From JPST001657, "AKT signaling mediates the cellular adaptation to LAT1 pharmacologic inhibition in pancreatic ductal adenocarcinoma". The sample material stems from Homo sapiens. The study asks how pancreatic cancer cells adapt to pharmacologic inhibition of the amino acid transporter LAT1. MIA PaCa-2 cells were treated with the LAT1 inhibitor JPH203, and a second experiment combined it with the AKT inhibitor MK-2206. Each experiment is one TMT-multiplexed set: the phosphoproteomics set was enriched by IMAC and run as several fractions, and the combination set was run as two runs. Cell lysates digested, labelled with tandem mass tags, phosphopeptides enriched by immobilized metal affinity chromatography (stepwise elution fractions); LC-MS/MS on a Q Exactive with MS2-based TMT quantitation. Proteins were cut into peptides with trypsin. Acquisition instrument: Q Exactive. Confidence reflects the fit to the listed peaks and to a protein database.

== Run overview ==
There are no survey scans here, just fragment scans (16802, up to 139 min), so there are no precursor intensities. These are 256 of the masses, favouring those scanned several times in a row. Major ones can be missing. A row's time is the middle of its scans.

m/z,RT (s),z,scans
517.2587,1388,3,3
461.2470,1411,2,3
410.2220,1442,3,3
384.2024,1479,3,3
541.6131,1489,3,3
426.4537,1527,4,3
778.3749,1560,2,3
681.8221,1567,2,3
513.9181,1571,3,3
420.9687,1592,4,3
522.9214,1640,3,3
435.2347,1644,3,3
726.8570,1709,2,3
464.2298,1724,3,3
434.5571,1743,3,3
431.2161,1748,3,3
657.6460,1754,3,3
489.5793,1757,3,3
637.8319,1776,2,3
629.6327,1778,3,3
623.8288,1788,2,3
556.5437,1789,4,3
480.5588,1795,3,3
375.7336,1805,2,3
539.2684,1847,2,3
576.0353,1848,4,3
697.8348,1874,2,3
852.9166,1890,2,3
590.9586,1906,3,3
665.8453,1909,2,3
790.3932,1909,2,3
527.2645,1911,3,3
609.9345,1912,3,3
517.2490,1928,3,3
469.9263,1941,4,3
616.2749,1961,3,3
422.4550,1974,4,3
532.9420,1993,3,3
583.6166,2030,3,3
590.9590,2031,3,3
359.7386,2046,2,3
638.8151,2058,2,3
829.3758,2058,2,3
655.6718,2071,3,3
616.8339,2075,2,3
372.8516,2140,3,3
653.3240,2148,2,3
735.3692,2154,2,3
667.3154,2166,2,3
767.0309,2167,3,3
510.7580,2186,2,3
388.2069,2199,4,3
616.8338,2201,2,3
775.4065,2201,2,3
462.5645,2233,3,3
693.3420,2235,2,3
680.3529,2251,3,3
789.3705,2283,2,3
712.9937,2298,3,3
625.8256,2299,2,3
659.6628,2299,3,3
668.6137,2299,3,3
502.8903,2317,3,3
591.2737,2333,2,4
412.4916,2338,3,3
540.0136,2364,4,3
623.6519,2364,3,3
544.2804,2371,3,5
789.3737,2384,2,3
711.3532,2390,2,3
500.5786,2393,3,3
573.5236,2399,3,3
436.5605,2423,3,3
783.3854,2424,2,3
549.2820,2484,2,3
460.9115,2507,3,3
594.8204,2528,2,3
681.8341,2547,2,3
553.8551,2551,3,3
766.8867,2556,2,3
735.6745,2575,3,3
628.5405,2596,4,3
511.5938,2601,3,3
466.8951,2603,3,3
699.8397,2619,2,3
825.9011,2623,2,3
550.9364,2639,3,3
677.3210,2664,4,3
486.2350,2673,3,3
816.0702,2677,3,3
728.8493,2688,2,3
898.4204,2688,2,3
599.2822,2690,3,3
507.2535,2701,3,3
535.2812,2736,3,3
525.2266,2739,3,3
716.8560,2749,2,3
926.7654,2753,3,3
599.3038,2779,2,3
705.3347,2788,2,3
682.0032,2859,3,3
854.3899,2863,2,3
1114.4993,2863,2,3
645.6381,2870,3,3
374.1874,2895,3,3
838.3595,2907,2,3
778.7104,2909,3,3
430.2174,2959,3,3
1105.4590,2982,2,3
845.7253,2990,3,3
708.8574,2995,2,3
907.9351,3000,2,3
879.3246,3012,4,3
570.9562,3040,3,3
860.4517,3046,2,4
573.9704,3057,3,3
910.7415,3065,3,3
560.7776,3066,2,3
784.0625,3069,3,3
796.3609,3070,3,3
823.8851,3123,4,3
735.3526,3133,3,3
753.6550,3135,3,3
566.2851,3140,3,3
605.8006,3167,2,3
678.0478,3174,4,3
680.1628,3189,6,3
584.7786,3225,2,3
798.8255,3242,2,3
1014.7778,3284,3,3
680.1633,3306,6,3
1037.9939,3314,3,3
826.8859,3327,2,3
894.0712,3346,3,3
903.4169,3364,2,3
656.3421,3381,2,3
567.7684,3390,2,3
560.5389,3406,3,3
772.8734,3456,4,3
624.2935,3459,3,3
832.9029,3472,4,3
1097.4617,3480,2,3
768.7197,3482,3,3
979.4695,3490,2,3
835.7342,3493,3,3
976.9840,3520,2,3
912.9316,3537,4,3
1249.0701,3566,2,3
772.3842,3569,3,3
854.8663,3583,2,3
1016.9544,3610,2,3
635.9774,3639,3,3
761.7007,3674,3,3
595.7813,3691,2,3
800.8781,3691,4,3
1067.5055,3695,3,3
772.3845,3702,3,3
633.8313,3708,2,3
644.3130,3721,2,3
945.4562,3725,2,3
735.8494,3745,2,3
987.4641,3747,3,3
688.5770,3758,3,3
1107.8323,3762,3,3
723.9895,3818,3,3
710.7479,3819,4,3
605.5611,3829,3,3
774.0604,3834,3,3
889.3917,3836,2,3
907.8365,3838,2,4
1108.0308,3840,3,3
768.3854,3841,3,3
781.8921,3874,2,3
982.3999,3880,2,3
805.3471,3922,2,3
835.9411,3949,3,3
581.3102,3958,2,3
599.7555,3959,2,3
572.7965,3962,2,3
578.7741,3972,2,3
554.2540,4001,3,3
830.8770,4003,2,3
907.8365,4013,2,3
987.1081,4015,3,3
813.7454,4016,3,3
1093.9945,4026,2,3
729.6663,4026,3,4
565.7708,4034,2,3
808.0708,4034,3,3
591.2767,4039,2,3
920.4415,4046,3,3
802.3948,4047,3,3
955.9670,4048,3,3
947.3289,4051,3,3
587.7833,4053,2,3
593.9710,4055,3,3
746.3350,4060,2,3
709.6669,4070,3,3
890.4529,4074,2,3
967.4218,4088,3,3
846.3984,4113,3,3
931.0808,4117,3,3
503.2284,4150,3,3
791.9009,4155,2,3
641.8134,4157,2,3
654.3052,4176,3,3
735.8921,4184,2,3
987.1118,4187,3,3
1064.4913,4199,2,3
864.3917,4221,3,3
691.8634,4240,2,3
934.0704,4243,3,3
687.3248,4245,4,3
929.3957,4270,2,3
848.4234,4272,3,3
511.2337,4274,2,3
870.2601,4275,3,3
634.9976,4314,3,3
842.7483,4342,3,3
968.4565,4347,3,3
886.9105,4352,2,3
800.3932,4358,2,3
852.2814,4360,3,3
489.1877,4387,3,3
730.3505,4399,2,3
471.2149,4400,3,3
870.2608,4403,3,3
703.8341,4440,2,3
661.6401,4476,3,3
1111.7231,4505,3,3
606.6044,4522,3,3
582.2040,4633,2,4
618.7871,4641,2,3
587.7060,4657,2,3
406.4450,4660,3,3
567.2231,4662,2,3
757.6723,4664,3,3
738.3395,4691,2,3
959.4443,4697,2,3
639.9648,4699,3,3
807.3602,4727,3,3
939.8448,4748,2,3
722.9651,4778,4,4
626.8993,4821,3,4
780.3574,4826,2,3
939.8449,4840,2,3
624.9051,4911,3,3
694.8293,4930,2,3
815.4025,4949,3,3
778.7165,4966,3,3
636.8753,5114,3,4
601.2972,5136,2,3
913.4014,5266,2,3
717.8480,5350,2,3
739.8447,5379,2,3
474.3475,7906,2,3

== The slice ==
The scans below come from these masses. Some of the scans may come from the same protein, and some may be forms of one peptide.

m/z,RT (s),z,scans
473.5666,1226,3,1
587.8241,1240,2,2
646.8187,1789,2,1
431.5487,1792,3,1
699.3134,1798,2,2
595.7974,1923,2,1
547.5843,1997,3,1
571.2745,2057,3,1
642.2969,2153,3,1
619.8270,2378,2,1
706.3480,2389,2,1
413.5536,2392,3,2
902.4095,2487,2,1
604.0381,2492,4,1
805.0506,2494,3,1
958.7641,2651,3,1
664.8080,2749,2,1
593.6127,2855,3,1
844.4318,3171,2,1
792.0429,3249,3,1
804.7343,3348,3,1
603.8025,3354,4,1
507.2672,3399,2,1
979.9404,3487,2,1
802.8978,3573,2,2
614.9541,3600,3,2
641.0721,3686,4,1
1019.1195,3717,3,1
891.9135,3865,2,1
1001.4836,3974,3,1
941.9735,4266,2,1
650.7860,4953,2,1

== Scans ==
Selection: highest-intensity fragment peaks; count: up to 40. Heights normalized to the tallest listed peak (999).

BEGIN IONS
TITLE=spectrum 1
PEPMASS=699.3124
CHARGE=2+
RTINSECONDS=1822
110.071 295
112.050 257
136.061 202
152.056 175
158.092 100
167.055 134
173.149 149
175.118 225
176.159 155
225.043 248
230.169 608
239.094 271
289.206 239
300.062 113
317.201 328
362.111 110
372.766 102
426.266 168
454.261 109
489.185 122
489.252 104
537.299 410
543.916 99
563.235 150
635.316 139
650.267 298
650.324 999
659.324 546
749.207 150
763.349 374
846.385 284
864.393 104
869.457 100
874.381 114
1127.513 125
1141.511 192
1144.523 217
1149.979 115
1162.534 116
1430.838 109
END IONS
Rank 1: [+229.1629]-SHT[+79.9663]LSGGC[+57.0215]GGR (0.99)
Ions assigned: 175.12: y1 | 563.24: y6 | 650.27: y7 | 763.35: y8 | 317.20: b1 | 454.26: b2 | 158.09: y1-NH3 | 489.19: y5-NH3 | 846.39: y9-H3PO4 | 537.30: b3-H3PO4 | 289.21: a1 | 426.27: a2 | 650.32: p-H3PO4^2+ | 362.11: internal SGGC[+57.0215] | 110.07: Imm-H | 230.17: whole tag

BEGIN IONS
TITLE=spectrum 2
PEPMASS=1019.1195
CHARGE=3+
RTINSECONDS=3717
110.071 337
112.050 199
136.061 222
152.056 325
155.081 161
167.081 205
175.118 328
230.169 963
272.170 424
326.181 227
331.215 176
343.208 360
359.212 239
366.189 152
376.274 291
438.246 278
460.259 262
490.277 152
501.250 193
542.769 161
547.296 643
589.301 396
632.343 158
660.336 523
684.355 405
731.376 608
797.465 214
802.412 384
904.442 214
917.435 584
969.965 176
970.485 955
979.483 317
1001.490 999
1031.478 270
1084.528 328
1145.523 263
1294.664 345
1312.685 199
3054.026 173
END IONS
Rank 1: [+229.1629]-TEEAAADGGGGM[+15.9949]QNEPLT[+79.9663]PGYHGFPAR (0.99)
Ions assigned: 175.12: y1 | 343.21: y3 | 490.28: y4 | 547.30: y5 | 684.36: y6 | 904.44: y8 | 1001.49: y9 | 501.25: y9^2+ | 331.22: b1 | 460.26: b2 | 589.30: b3 | 660.34: b4 | 731.38: b5 | 802.41: b6 | 917.44: b7 | 1031.48: b9 | 1145.52: b11 | 326.18: y3-NH3 | 1084.53: y10-H3PO4 | 542.77: y10-H3PO4^2+ | 1294.66: y12-H3PO4 | 632.34: a4 | 155.08: internal PG | 110.07: Imm-H | 230.17: whole tag

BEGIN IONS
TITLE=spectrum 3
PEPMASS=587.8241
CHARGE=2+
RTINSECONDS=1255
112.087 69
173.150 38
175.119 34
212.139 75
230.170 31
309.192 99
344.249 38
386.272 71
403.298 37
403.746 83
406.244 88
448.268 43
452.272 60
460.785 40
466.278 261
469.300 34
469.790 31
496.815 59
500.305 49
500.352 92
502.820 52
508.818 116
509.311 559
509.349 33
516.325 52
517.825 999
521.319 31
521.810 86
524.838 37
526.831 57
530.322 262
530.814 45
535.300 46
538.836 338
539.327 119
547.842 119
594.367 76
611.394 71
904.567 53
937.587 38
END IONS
Rank 1: [+229.1629]-RRS[+79.9663]PPPR (0.99)
Ions assigned: 175.12: y1 | 466.28: y4 | 386.27: b1 | 448.27: y4-H2O | 535.30: y5-H3PO4 | 611.39: b3-H3PO4 | 538.84: p-H3PO4^2+ | 112.09: Imm-R-NH3 | 230.17: whole tag

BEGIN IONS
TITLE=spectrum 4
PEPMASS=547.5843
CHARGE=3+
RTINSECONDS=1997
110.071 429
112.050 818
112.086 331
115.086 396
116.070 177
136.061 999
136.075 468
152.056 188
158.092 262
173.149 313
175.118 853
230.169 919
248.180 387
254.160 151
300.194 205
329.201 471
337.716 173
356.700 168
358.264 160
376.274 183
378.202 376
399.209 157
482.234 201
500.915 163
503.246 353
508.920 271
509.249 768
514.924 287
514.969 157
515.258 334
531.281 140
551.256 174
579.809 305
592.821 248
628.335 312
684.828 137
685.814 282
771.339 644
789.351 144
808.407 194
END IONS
Rank 1: [+229.1629]-RDRDGYS[+79.9663]YGSR (0.75) or [+229.1629]-RDRDGYSYGS[+79.9663]R (0.25)
The fragments leave the site open.
Ions assigned, taking the likeliest candidate: 175.12: y1 | 482.23: y4 | 329.20: b3^2+ | 158.09: y1-NH3 | 551.26: y5-H3PO4 | 771.34: y7-H3PO4 | 378.20: b4-NH3^2+ | 684.83: b10-H3PO4^2+ | 514.92: p-H3PO4^3+ | 112.09: Imm-R-NH3 | 136.08: Imm-Y | 230.17: whole tag | 515.26: p-H3PO4^3+ isotope

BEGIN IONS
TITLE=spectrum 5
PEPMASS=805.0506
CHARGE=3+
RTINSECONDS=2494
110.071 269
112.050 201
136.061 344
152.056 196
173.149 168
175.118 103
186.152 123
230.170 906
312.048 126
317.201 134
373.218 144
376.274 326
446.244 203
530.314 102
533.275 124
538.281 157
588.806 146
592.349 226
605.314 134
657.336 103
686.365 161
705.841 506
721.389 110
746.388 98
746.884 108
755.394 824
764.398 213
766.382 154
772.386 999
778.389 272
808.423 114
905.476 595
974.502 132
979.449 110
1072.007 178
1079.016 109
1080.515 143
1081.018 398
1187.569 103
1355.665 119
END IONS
Rank 1: [+229.1629]-SESGTDLREHS[+79.9663]PSESEK[+229.1629] (0.99)
Ions assigned: 376.27: y1 | 592.35: y3 | 721.39: y4 | 808.42: y5 | 905.48: y6 | 317.20: b1 | 446.24: b2 | 533.28: b3 | 538.28: b8^2+ | 974.50: y7-H3PO4 | 755.39: y11-H3PO4^2+ | 1187.57: b9-NH3 | 705.84: b11-H3PO4^2+ | 772.39: p-H3PO4^3+ | 110.07: Imm-H | 230.17: whole tag

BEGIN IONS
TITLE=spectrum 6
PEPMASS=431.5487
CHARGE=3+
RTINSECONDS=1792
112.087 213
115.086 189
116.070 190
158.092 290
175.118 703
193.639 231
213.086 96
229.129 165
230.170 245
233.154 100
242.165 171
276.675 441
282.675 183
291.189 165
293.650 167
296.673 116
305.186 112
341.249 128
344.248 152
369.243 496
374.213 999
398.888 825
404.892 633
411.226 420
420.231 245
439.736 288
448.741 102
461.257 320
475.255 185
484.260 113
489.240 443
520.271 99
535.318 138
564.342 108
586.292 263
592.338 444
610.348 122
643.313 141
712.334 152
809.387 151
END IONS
Rank 1: [+229.1629]-RPS[+79.9663]GPDGAAR (0.99)
Ions assigned: 175.12: y1 | 374.21: y4 | 489.24: y5 | 586.29: y6 | 293.65: y6^2+ | 643.31: y7 | 193.64: b1^2+ | 242.17: b2^2+ | 158.09: y1-NH3 | 229.13: y2-NH3 | 712.33: y8-H3PO4 | 809.39: y9-H3PO4 | 276.68: b3-H3PO4^2+ | 305.19: b4-H3PO4^2+ | 411.23: b6-H3PO4^2+ | 439.74: b7-H3PO4^2+ | 475.26: b8-H3PO4^2+ | 398.89: p-H3PO4^3+ | 213.09: internal PD | 112.09: Imm-R-NH3 | 230.17: whole tag

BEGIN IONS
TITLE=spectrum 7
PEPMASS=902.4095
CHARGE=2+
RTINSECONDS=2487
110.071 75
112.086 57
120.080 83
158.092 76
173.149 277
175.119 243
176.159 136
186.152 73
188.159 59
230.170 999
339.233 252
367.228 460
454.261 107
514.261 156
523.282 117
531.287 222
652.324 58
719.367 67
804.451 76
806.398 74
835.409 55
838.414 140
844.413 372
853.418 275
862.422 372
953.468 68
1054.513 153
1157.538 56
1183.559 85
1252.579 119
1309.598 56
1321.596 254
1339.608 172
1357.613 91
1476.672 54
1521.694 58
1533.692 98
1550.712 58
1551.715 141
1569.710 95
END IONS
Rank 1: [+229.1629]-HSS[+79.9663]ETFSSTPSATR (0.99)
Ions assigned: 175.12: y1 | 531.29: y5 | 719.37: y7 | 806.40: y8 | 953.47: y9 | 1054.51: y10 | 1183.56: y11 | 367.23: b1 | 454.26: b2 | 158.09: y1-NH3 | 514.26: y5-NH3 | 1252.58: y12-H3PO4 | 1339.61: y13-H3PO4 | 523.28: b3-H3PO4 | 652.32: b4-H3PO4 | 339.23: a1 | 853.42: p-H3PO4^2+ | 110.07: Imm-H | 112.09: Imm-R-NH3 | 120.08: Imm-F | 230.17: whole tag

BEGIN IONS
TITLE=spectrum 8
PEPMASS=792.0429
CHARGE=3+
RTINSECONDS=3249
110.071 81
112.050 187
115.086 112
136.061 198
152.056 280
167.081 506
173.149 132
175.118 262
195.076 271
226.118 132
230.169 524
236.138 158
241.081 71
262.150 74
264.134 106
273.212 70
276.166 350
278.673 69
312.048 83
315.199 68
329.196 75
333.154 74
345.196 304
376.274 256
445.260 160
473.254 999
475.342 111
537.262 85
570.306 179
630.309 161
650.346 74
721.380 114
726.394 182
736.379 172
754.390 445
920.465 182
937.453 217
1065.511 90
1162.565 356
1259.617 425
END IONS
Rank 1: [+229.1629]-DQPPSPS[+79.9663]PPPQSEALSSTSR (0.98)
Ions assigned: 175.12: y1 | 262.15: y2 | 537.26: y5 | 650.35: y6 | 721.38: y7 | 937.45: y9 | 1065.51: y10 | 1162.57: y11 | 1259.62: y12 | 630.31: y12^2+ | 345.20: b1 | 473.25: b2 | 570.31: b3 | 754.39: b5 | 736.38: b5-H2O | 920.47: b7-H3PO4 | 445.26: a2 | 726.39: a5 | 226.12: internal QP | 230.17: whole tag

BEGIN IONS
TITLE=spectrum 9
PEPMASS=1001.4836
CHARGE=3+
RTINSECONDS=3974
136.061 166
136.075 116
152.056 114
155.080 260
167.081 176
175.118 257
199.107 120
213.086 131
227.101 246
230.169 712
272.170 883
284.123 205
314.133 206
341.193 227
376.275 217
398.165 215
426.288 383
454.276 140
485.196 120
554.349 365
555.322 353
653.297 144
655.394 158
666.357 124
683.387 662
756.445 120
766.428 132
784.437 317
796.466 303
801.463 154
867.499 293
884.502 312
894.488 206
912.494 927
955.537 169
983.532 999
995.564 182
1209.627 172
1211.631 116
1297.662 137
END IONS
Rank 1: [+229.1629]-PVQETQAPESPGENSEQALQTLS[+79.9663]PR (0.99)
Ions assigned: 175.12: y1 | 272.17: y2 | 653.30: y5 | 426.29: b2 | 554.35: b3 | 683.39: b4 | 784.44: b5 | 912.49: b6 | 983.53: b7 | 1209.63: b9 | 341.19: y3-H3PO4 | 454.28: y4-H3PO4 | 555.32: y5-H3PO4 | 796.47: y7-H3PO4 | 867.50: y8-H3PO4 | 995.56: y9-H3PO4 | 1211.63: y11-H3PO4 | 666.36: b4-NH3 | 766.43: b5-H2O | 894.49: b6-H2O | 655.39: a4 | 756.45: a5 | 884.50: a6 | 955.54: a7 | 155.08: internal PG | 199.11: internal PE-CO | 227.10: internal PE | 284.12: internal PGE | 314.13: internal PES | 398.17: internal PGEN | 485.20: internal PGENS | 230.17: whole tag

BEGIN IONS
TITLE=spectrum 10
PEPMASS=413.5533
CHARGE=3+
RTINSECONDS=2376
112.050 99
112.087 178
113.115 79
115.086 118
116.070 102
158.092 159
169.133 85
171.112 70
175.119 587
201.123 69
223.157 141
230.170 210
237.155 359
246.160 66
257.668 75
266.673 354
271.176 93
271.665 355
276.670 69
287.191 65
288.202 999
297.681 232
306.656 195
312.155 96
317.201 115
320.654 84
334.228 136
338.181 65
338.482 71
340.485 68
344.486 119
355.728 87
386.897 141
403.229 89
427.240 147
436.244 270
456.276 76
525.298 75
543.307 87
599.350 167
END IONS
Rank 1: [+229.1629]-SRS[+79.9663]PVDLR (0.99)
Ions assigned: 175.12: y1 | 288.20: y2 | 403.23: y3 | 599.35: y5 | 317.20: b1 | 237.16: b2^2+ | 320.65: b3^2+ | 158.09: y1-NH3 | 271.18: y2-NH3 | 456.28: b2-NH3 | 271.67: b3-H3PO4^2+ | 427.24: b6-H3PO4^2+ | 312.16: internal PVD | 112.09: Imm-R-NH3 | 230.17: whole tag

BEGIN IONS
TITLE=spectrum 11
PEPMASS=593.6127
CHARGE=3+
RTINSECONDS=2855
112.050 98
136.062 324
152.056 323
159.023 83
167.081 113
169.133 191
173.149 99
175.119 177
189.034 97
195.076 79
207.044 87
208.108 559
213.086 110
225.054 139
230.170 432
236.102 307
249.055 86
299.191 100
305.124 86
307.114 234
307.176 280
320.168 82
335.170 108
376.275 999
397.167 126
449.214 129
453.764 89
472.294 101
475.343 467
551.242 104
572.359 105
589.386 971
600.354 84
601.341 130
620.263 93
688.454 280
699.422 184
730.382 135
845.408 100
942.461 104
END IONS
Rank 1: [+229.1629]-S[+79.9663]PGSQAPDEGAGGALR (0.90)
Ions assigned: 175.12: y1 | 601.34: y7 | 730.38: y8 | 845.41: y9 | 942.46: y10 | 397.17: b1 | 551.24: b3 | 620.26: b4-H2O | 230.17: whole tag

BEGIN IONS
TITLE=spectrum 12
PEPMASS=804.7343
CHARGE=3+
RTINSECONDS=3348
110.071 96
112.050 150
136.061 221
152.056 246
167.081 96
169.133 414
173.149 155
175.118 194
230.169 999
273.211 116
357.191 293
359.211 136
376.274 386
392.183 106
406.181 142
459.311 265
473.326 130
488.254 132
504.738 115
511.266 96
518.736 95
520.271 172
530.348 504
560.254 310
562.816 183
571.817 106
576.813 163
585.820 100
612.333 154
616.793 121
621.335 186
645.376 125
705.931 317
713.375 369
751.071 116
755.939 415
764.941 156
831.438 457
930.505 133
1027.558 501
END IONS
Rank 1: [+229.1629]-EERS[+79.9663]PQTLAPVGEDAM[+15.9949]K[+229.1629] (0.99)
Ions assigned: 376.27: y1 | 359.21: b1 | 488.25: b2 | 406.18: b4^2+ | 518.74: b6^2+ | 459.31: y2-CH4SO | 530.35: y3-CH4SO | 645.38: y4-CH4SO | 831.44: y6-CH4SO | 930.51: y7-CH4SO | 1027.56: y8-CH4SO | 713.38: b4-H3PO4 | 357.19: b4-H3PO4^2+ | 520.27: b7-H3PO4^2+ | 560.25: b7-H2O^2+ | 576.81: b8-H3PO4^2+ | 616.79: b8-H2O^2+ | 612.33: b9-H3PO4^2+ | 230.17: whole tag

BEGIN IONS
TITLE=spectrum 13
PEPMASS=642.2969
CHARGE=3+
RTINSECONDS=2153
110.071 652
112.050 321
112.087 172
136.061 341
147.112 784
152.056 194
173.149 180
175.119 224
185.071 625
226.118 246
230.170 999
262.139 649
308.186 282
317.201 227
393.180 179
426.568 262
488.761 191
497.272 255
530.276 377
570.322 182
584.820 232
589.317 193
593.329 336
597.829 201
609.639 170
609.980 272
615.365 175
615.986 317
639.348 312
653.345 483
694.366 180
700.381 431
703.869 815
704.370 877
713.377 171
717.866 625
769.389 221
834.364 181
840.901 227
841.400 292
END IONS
Rank 1: not identified

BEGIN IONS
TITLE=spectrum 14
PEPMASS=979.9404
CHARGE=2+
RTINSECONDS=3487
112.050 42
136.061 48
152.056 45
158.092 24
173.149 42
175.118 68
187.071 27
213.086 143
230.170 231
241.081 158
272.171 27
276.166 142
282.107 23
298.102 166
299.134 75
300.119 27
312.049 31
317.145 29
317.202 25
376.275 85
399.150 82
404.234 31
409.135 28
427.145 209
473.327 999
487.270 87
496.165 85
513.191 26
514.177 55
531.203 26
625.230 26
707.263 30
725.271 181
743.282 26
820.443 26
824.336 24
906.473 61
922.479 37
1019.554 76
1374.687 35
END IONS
Rank 1: [+42.0106]-S[+79.9663]EGESQTVLSSGSDPK[+229.1629] (0.99)
Ions assigned: 376.28: y1 | 473.33: y2 | 906.47: y7 | 1019.55: y8 | 241.08: b2-H3PO4 | 298.10: b3-H3PO4 | 427.15: b4-H3PO4 | 514.18: b5-H3PO4 | 743.28: b7-H3PO4 | 187.07: internal EG | 213.09: internal DP | 282.11: internal SDP-H2O | 299.13: internal SQT-H2O | 300.12: internal SDP | 317.15: internal SQT | 230.17: whole tag

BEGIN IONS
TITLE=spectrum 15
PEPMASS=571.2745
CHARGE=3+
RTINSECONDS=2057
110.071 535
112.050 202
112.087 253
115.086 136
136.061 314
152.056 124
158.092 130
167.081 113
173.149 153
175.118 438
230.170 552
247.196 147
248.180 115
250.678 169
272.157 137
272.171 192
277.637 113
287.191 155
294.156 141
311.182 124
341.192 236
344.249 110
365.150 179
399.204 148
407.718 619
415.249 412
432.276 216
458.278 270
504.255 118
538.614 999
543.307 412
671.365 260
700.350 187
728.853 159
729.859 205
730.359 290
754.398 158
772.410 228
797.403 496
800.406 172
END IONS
Rank 1: [+229.1629]-GQQQEPGRYPS[+79.9663]R (0.99)
Ions assigned: 175.12: y1 | 287.19: b1 | 415.25: b2 | 543.31: b3 | 671.37: b4 | 800.41: b5 | 158.09: y1-NH3 | 341.19: y3-H3PO4 | 504.26: y4-H3PO4 | 407.72: y7-H3PO4^2+ | 772.41: a5 | 538.61: p-H3PO4^3+ | 311.18: internal PGR | 112.09: Imm-R-NH3 | 230.17: whole tag

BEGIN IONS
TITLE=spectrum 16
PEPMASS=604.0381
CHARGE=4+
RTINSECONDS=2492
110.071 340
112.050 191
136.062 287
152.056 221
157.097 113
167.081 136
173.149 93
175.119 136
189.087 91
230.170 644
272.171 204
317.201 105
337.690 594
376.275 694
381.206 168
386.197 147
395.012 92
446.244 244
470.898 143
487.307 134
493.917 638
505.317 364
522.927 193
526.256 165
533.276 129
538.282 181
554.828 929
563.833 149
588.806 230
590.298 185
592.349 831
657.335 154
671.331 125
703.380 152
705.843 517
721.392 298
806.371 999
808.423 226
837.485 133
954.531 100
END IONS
Same neutral mass as scan 5, in a different charge state and at about the same time. Shared peaks include scan 5's b1, b2, b3, b8^2+, y1, y3, y4 and y5.
Rank 1: [+229.1629]-SESGTDLREHS[+79.9663]PSESEK[+229.1629] (0.99)
Ions assigned: 376.28: y1 | 505.32: y2 | 592.35: y3 | 721.39: y4 | 808.42: y5 | 317.20: b1 | 446.24: b2 | 533.28: b3 | 590.30: b4 | 806.37: b6 | 538.28: b8^2+ | 671.33: b10^2+ | 487.31: y2-H2O | 703.38: y4-H2O | 705.84: b11-H3PO4^2+ | 110.07: Imm-H | 230.17: whole tag

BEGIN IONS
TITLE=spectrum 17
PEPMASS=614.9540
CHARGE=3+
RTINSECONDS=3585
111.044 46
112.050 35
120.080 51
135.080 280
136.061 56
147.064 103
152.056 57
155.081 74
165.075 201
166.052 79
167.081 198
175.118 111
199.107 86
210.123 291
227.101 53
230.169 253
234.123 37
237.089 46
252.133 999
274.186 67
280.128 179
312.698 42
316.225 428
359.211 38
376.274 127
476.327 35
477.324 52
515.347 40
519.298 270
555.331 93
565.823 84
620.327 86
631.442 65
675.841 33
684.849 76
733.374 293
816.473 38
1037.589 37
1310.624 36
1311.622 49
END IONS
Rank 1: [+42.0106]-AS[+79.9663]PPESDGFSDVRK[+229.1629] (0.90)
Ions assigned: 376.27: y1 | 631.44: y3 | 316.23: y3^2+ | 1037.59: y7 | 519.30: y7^2+ | 620.33: y9^2+ | 684.85: y10^2+ | 733.37: y11^2+ | 515.35: y2-NH3 | 816.47: y5-NH3 | 675.84: y10-H2O^2+ | 280.13: b3-H3PO4 | 120.08: Imm-F | 230.17: whole tag

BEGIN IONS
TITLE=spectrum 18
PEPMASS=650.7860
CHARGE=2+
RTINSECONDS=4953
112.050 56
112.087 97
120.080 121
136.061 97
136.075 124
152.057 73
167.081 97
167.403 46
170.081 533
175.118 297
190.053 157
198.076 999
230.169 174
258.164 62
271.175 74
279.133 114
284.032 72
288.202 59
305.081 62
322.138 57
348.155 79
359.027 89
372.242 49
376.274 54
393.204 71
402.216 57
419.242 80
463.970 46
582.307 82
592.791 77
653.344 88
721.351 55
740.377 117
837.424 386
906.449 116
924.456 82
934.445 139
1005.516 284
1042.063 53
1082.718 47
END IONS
Rank 1: unassigned

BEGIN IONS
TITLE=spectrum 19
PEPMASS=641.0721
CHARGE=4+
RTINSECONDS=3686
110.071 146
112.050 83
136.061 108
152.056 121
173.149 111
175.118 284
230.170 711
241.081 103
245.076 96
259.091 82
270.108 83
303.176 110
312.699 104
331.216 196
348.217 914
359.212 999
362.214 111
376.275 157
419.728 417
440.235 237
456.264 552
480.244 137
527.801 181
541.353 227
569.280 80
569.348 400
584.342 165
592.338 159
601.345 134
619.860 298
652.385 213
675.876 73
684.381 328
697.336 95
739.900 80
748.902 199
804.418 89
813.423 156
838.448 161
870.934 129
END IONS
Rank 1: [+229.1629]-EPLT[+79.9663]ADEEEALK[+229.1629]QEHQR (0.99)
Ions assigned: 175.12: y1 | 303.18: y2 | 440.24: y3 | 569.28: y4 | 697.34: y5 | 527.80: y6^2+ | 584.34: y7^2+ | 619.86: y8^2+ | 684.38: y9^2+ | 748.90: y10^2+ | 813.42: y11^2+ | 870.93: y12^2+ | 359.21: b1 | 456.26: b2 | 569.35: b3 | 739.90: y10-H2O^2+ | 804.42: y11-H2O^2+ | 652.39: b4-H3PO4 | 838.45: b6-H3PO4 | 331.22: a1 | 541.35: a3 | 241.08: internal EE-H2O | 245.08: internal DE | 259.09: internal EE | 110.07: Imm-H | 230.17: whole tag

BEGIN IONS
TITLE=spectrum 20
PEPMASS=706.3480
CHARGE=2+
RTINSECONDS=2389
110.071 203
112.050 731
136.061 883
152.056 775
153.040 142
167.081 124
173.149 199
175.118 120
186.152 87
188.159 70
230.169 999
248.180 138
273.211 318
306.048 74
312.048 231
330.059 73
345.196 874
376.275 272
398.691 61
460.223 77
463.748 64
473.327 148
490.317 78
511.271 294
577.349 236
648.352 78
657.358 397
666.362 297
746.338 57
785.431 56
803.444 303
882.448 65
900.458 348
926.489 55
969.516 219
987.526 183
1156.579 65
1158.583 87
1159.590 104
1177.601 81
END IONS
Rank 1: [+229.1629]-DPS[+79.9663]PESNK[+229.1629] (0.99)
Ions assigned: 376.28: y1 | 490.32: y2 | 577.35: y3 | 803.44: y5 | 345.20: b1 | 785.43: y5-H2O | 969.52: y7-H3PO4 | 511.27: b3-H3PO4 | 657.36: p-H3PO4^2+ | 230.17: whole tag

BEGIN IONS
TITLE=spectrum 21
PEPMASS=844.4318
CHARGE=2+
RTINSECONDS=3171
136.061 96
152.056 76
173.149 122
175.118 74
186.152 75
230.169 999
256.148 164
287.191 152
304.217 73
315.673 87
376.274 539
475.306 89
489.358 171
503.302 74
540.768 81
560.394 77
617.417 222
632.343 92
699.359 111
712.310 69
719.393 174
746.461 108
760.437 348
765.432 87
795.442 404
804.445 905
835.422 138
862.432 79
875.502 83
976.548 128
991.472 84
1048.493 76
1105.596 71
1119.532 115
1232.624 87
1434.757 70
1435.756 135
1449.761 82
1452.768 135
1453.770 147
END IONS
Rank 1: [+229.1629]-GC[+57.0215]QVT[+79.9663]SEQIK[+229.1629] (0.35) or [+229.1629]-GC[+57.0215]QVTS[+79.9663]EQIK[+229.1629] (0.20) or [+229.1629]-GQC[+57.0215]S[+79.9663]ISQELK[+229.1629] (0.10)
Ions assigned, taking the likeliest candidate: 376.27: y1 | 489.36: y2 | 617.42: y3 | 746.46: y4 | 287.19: b1 | 795.44: p-H3PO4^2+ | 835.42: p-H2O^2+ | 230.17: whole tag

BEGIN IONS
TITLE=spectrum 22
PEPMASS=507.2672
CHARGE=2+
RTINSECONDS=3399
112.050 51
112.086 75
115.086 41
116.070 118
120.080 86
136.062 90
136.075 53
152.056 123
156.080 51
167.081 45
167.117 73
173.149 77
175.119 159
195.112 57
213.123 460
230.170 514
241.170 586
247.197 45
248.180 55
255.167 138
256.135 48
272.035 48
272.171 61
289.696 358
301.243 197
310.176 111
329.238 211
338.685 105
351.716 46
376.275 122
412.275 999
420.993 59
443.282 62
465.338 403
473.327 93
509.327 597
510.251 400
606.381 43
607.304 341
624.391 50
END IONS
Rank 1: [+229.1629]-S[+79.9663]LPPPPP (0.90) or [+229.1629]-S[+79.9663]IPPPPP (0.10)
Mass alone cannot separate the I and L versions.
Ions assigned, taking the likeliest candidate: 116.07: y1 | 213.12: y2 | 310.18: y3 | 510.25: b2 | 607.30: b3 | 195.11: y2-H2O | 412.28: b2-H3PO4 | 509.33: b3-H3PO4 | 606.38: b4-H3PO4 | 230.17: whole tag

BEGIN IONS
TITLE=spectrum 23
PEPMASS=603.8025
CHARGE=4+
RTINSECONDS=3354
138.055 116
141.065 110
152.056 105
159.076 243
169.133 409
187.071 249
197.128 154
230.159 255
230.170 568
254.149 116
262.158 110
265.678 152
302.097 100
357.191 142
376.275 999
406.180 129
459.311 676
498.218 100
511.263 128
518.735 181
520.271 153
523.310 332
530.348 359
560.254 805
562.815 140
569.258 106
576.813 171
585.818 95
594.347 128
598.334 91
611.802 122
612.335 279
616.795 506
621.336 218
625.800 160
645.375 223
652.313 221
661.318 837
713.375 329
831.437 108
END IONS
The same neutral mass as scan 12, at another charge and at about the same time. Recurring here: scan 12's b4^2+, b6^2+ and y1.
Rank 1: [+229.1629]-EERS[+79.9663]PQTLAPVGEDAM[+15.9949]K[+229.1629] (0.99)
Ions assigned: 376.28: y1 | 523.31: y2 | 262.16: y2^2+ | 594.35: y3 | 406.18: b4^2+ | 518.74: b6^2+ | 569.26: b7^2+ | 625.80: b8^2+ | 661.32: b9^2+ | 459.31: y2-CH4SO | 230.16: y2-CH4SO^2+ | 530.35: y3-CH4SO | 645.38: y4-CH4SO | 831.44: y6-CH4SO | 713.38: b4-H3PO4 | 357.19: b4-H3PO4^2+ | 520.27: b7-H3PO4^2+ | 560.25: b7-H2O^2+ | 576.81: b8-H3PO4^2+ | 616.80: b8-H2O^2+ | 612.34: b9-H3PO4^2+ | 652.31: b9-H2O^2+ | 159.08: internal GE-CO | 169.13: internal PV-CO | 187.07: internal GE | 197.13: internal PV | 254.15: internal PVG | 302.10: internal GED | 498.22: internal PVGED | 230.17: whole tag

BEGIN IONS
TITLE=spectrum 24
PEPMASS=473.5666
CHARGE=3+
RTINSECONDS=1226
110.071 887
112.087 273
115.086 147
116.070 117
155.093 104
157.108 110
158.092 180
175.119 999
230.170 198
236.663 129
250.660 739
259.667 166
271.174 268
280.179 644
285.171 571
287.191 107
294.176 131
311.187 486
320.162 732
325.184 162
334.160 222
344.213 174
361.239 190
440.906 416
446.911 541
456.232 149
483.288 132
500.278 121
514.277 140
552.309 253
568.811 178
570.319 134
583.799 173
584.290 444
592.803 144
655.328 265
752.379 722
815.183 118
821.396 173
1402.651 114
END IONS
Rank 1: [+229.1629]-GGRS[+79.9663]PAGASGHR (0.99)
Ions assigned: 175.12: y1 | 456.23: y4 | 584.29: y6 | 655.33: y7 | 752.38: y8 | 287.19: b1 | 344.21: b2 | 250.66: b3^2+ | 334.16: b4^2+ | 157.11: y1-H2O | 158.09: y1-NH3 | 821.40: y9-H3PO4 | 483.29: b3-NH3 | 285.17: b4-H3PO4^2+ | 440.91: p-H3PO4^3+ | 110.07: Imm-H | 112.09: Imm-R-NH3 | 230.17: whole tag

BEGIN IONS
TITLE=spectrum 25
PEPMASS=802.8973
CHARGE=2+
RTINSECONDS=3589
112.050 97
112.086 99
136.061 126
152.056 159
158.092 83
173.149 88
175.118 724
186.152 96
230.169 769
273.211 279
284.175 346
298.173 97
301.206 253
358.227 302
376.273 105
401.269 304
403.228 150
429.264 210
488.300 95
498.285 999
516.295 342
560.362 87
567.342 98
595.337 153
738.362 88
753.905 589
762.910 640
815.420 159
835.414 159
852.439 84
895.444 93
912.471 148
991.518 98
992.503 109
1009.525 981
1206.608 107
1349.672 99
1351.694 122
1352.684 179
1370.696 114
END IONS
Rank 1: [+229.1629]-AGAS[+79.9663]PPPVSELDR (0.99)
Ions assigned: 175.12: y1 | 403.23: y3 | 815.42: y7 | 912.47: y8 | 1009.53: y9 | 301.21: b1 | 358.23: b2 | 429.26: b3 | 158.09: y1-NH3 | 895.44: y8-NH3 | 991.52: y9-H2O | 992.50: y9-NH3 | 1206.61: y12-H3PO4 | 498.29: b4-H3PO4 | 595.34: b5-H3PO4 | 273.21: a1 | 401.27: a3 | 753.91: p-H3PO4^2+ | 112.09: Imm-R-NH3 | 230.17: whole tag

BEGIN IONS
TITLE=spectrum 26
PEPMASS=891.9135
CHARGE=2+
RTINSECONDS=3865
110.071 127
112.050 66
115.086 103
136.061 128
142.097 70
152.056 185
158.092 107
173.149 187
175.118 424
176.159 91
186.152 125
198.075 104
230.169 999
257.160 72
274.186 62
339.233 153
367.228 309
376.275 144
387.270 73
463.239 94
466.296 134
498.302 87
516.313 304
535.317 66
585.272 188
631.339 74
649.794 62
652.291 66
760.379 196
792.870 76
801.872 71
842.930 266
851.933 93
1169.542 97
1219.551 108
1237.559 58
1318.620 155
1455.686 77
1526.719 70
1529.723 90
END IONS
Rank 1: [+229.1629]-HVS[+79.9663]FQDEDEIVR (0.99)
Ions assigned: 175.12: y1 | 274.19: y2 | 387.27: y3 | 516.31: y4 | 631.34: y5 | 760.38: y6 | 367.23: b1 | 466.30: b2 | 158.09: y1-NH3 | 257.16: y2-NH3 | 498.30: y4-H2O | 1219.55: y10-H3PO4 | 1318.62: y11-H3PO4 | 535.32: b3-H3PO4 | 463.24: b6-H3PO4^2+ | 1169.54: b8-H3PO4 | 585.27: b8-H3PO4^2+ | 649.79: b9-H3PO4^2+ | 339.23: a1 | 842.93: p-H3PO4^2+ | 110.07: Imm-H | 230.17: whole tag

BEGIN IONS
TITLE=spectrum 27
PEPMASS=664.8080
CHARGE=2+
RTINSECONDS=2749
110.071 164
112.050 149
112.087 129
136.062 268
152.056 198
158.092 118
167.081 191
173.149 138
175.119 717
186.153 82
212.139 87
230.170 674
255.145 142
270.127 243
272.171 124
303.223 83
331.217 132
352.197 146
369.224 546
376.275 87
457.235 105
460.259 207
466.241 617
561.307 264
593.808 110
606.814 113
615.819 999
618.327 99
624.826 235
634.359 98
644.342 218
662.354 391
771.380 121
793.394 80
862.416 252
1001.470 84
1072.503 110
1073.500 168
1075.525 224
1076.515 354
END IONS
Rank 1: [+229.1629]-TETTMS[+79.9663]PPR (0.99)
Ions assigned: 175.12: y1 | 272.17: y2 | 369.22: y3 | 331.22: b1 | 460.26: b2 | 561.31: b3 | 662.35: b4 | 793.39: b5 | 158.09: y1-NH3 | 255.15: y2-NH3 | 352.20: y3-NH3 | 771.38: y7-H3PO4 | 644.34: b4-H2O | 862.42: b6-H3PO4 | 303.22: a1 | 634.36: a4 | 615.82: p-H3PO4^2+ | 112.09: Imm-R-NH3 | 230.17: whole tag

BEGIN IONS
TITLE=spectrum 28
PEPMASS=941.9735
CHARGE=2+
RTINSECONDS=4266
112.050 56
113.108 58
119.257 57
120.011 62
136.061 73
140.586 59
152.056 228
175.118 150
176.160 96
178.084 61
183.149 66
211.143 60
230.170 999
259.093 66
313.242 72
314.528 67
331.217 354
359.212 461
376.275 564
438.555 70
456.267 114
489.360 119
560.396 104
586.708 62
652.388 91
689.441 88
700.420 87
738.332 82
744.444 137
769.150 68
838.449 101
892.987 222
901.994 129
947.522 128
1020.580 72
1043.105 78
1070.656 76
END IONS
Rank 1: [+229.1629]-EPLT[+79.9663]ADEEEALK[+229.1629] (0.99)
Ions assigned: 376.28: y1 | 489.36: y2 | 560.40: y3 | 689.44: y4 | 947.52: y6 | 359.21: b1 | 456.27: b2 | 652.39: b4-H3PO4 | 838.45: b6-H3PO4 | 331.22: a1 | 892.99: p-H3PO4^2+ | 183.15: internal PL-CO | 211.14: internal PL | 259.09: internal EE | 230.17: whole tag

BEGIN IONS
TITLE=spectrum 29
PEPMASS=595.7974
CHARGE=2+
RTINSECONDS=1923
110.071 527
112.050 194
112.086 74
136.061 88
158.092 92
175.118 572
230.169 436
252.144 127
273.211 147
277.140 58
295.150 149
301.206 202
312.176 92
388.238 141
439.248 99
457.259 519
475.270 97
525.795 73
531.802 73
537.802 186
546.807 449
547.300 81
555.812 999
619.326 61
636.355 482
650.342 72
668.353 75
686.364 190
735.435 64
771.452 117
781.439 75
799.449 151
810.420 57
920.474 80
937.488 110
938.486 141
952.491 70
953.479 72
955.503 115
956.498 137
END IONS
Rank 1: [+229.1629]-ASS[+79.9663]PNLHR (0.99)
Ions assigned: 175.12: y1 | 312.18: y2 | 636.36: y5 | 301.21: b1 | 388.24: b2 | 158.09: y1-NH3 | 295.15: y2-NH3 | 619.33: y5-NH3 | 457.26: b3-H3PO4 | 668.35: b5-H3PO4 | 781.44: b6-H3PO4 | 273.21: a1 | 546.81: p-H3PO4^2+ | 110.07: Imm-H | 112.09: Imm-R-NH3 | 230.17: whole tag

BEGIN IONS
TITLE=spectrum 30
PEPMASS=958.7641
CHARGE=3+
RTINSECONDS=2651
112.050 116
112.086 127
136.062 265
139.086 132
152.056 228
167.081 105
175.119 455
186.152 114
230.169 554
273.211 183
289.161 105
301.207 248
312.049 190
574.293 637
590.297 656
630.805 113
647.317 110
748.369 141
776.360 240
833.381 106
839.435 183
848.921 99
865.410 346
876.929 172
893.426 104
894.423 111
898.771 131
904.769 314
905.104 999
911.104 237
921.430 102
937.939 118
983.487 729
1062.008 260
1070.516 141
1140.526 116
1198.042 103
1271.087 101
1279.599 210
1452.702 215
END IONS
Rank 1: [+229.1629]-ASSDGEGTM[+15.9949]SRPASVDGSPVS[+79.9663]PSTNR (0.85)
Ions assigned: 175.12: y1 | 289.16: y2 | 574.29: y5 | 301.21: b1 | 590.30: b4 | 647.32: b5 | 776.36: b6 | 833.38: b7 | 839.44: y8-H3PO4 | 983.49: y10-H3PO4 | 1452.70: y15-H3PO4 | 273.21: a1 | 748.37: a6 | 112.09: Imm-R-NH3 | 230.17: whole tag

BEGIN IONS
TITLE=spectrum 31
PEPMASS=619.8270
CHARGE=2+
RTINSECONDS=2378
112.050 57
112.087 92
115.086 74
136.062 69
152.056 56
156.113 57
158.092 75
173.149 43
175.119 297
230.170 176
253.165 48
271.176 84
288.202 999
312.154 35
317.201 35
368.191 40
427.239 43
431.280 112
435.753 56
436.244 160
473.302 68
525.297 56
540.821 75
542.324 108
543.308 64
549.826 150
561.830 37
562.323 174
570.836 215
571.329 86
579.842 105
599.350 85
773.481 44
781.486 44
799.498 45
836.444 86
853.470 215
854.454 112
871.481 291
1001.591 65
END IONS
The same neutral mass as scan 10, in a different charge state and at about the same time. Recurring here: scan 10's b1, y1, y2 and y5.
Rank 1: [+229.1629]-SRS[+79.9663]PVDLR (0.99)
Ions assigned: 175.12: y1 | 288.20: y2 | 599.35: y5 | 317.20: b1 | 473.30: b2 | 158.09: y1-NH3 | 271.18: y2-NH3 | 542.32: b3-H3PO4 | 853.47: b6-H3PO4 | 427.24: b6-H3PO4^2+ | 570.84: p-H3PO4^2+ | 312.15: internal PVD | 112.09: Imm-R-NH3 | 230.17: whole tag

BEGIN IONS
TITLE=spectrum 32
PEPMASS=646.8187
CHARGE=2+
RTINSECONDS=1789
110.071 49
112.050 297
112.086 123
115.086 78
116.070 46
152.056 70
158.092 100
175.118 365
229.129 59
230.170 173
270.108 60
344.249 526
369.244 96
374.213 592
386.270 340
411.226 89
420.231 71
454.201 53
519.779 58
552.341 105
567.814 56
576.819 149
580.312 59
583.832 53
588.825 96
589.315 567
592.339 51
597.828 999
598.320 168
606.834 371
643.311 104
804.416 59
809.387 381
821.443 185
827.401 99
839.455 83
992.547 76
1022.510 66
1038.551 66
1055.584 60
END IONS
Same neutral mass as scan 6, at another charge and at about the same time. The peaks in common include scan 6's y1, y4 and y7.
Rank 1: [+229.1629]-RPS[+79.9663]GPDGAAR (0.90)
Ions assigned: 175.12: y1 | 374.21: y4 | 643.31: y7 | 386.27: b1 | 158.09: y1-NH3 | 229.13: y2-NH3 | 809.39: y9-H3PO4 | 552.34: b3-H3PO4 | 821.44: b6-H3PO4 | 411.23: b6-H3PO4^2+ | 597.83: p-H3PO4^2+ | 270.11: internal GPD | 112.09: Imm-R-NH3 | 230.17: whole tag

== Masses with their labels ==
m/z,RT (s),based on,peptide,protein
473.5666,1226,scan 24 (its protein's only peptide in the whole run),[+229.1629]-GGRS[+79.9663]PAGASGHR,HABP4 (rests on one peptide)
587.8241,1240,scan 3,[+229.1629]-RRS[+79.9663]PPPR,QSOX2 (or a close relative)
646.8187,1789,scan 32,[+229.1629]-RPS[+79.9663]GPDGAAR,PHC3
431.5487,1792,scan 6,[+229.1629]-RPS[+79.9663]GPDGAAR,PHC3
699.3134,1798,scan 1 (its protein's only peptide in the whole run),[+229.1629]-SHT[+79.9663]LSGGC[+57.0215]GGR,IRS2 (rests on one peptide)
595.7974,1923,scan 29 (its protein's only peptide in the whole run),[+229.1629]-ASS[+79.9663]PNLHR,NEK3 (rests on one peptide)
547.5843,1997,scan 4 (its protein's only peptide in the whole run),[+229.1629]-RDRDGYS[+79.9663]YGSR (site uncertain),SRSF6 (rests on one peptide)
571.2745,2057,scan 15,[+229.1629]-GQQQEPGRYPS[+79.9663]R,BAZ1A
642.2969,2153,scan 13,unknown,-
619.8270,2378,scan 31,[+229.1629]-SRS[+79.9663]PVDLR,PRP4K
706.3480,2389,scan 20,[+229.1629]-DPS[+79.9663]PESNK[+229.1629],PHC3
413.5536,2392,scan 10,[+229.1629]-SRS[+79.9663]PVDLR,PRP4K
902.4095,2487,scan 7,[+229.1629]-HSS[+79.9663]ETFSSTPSATR,IRS1
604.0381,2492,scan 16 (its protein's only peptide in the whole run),[+229.1629]-SESGTDLREHS[+79.9663]PSESEK[+229.1629],NFX1 (rests on one peptide)
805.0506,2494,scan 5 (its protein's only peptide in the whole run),[+229.1629]-SESGTDLREHS[+79.9663]PSESEK[+229.1629],NFX1 (rests on one peptide)
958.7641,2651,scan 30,[+229.1629]-ASSDGEGTM[+15.9949]SRPASVDGSPVS[+79.9663]PSTNR,IRS1
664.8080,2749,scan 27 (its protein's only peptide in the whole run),[+229.1629]-TETTMS[+79.9663]PPR,ZNF646 (rests on one peptide)
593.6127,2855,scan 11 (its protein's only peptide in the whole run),[+229.1629]-S[+79.9663]PGSQAPDEGAGGALR,GLI4 (rests on one peptide)
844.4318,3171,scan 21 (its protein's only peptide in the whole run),[+229.1629]-GC[+57.0215]QVT[+79.9663]SEQIK[+229.1629] (only a guess),"FBXO38, if the peptide is right (rests on one peptide)"
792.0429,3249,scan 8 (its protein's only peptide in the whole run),[+229.1629]-DQPPSPS[+79.9663]PPPQSEALSSTSR,MON1B (rests on one peptide)
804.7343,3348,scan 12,[+229.1629]-EERS[+79.9663]PQTLAPVGEDAM[+15.9949]K[+229.1629],SYMPK
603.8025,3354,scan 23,[+229.1629]-EERS[+79.9663]PQTLAPVGEDAM[+15.9949]K[+229.1629],SYMPK
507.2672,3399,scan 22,[+229.1629]-S[+79.9663]LPPPPP,SMC4 (or a close relative)
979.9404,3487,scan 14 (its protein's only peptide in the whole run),[+42.0106]-S[+79.9663]EGESQTVLSSGSDPK[+229.1629],NRBP1 (rests on one peptide)
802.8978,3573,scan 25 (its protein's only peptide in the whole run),[+229.1629]-AGAS[+79.9663]PPPVSELDR,TMEM160 (rests on one peptide)
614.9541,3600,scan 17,[+42.0106]-AS[+79.9663]PPESDGFSDVRK[+229.1629],IRS1
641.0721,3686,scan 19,[+229.1629]-EPLT[+79.9663]ADEEEALK[+229.1629]QEHQR,BAZ1A
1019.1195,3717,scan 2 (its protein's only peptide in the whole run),[+229.1629]-TEEAAADGGGGM[+15.9949]QNEPLT[+79.9663]PGYHGFPAR,RBFOX2 (rests on one peptide)
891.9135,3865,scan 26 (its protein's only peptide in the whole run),[+229.1629]-HVS[+79.9663]FQDEDEIVR,SPRED1 (rests on one peptide)
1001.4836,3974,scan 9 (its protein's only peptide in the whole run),[+229.1629]-PVQETQAPESPGENSEQALQTLS[+79.9663]PR,MAVS (rests on one peptide)
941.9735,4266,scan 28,[+229.1629]-EPLT[+79.9663]ADEEEALK[+229.1629],BAZ1A
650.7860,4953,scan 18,unknown,-

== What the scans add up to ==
- Scans 6, 20 and 32: 2 peptides of Polyhomeotic-like protein 3 (PHC3, Q8NDX5). These scans cover residues 261-268 and 840-849 of its 983 residues.
- Scans 7, 17 and 30: 3 peptides of Insulin receptor substrate 1 (IRS1, P35568). These scans cover residues 2-15, 328-353 and 1099-1112 of its 1242 residues.
- Scans 15, 19 and 28: 3 peptides of Bromodomain adjacent to zinc finger domain protein 1A (BAZ1A, Q9NRL2). These scans cover residues 768-784 and 1286-1297 of its 1556 residues.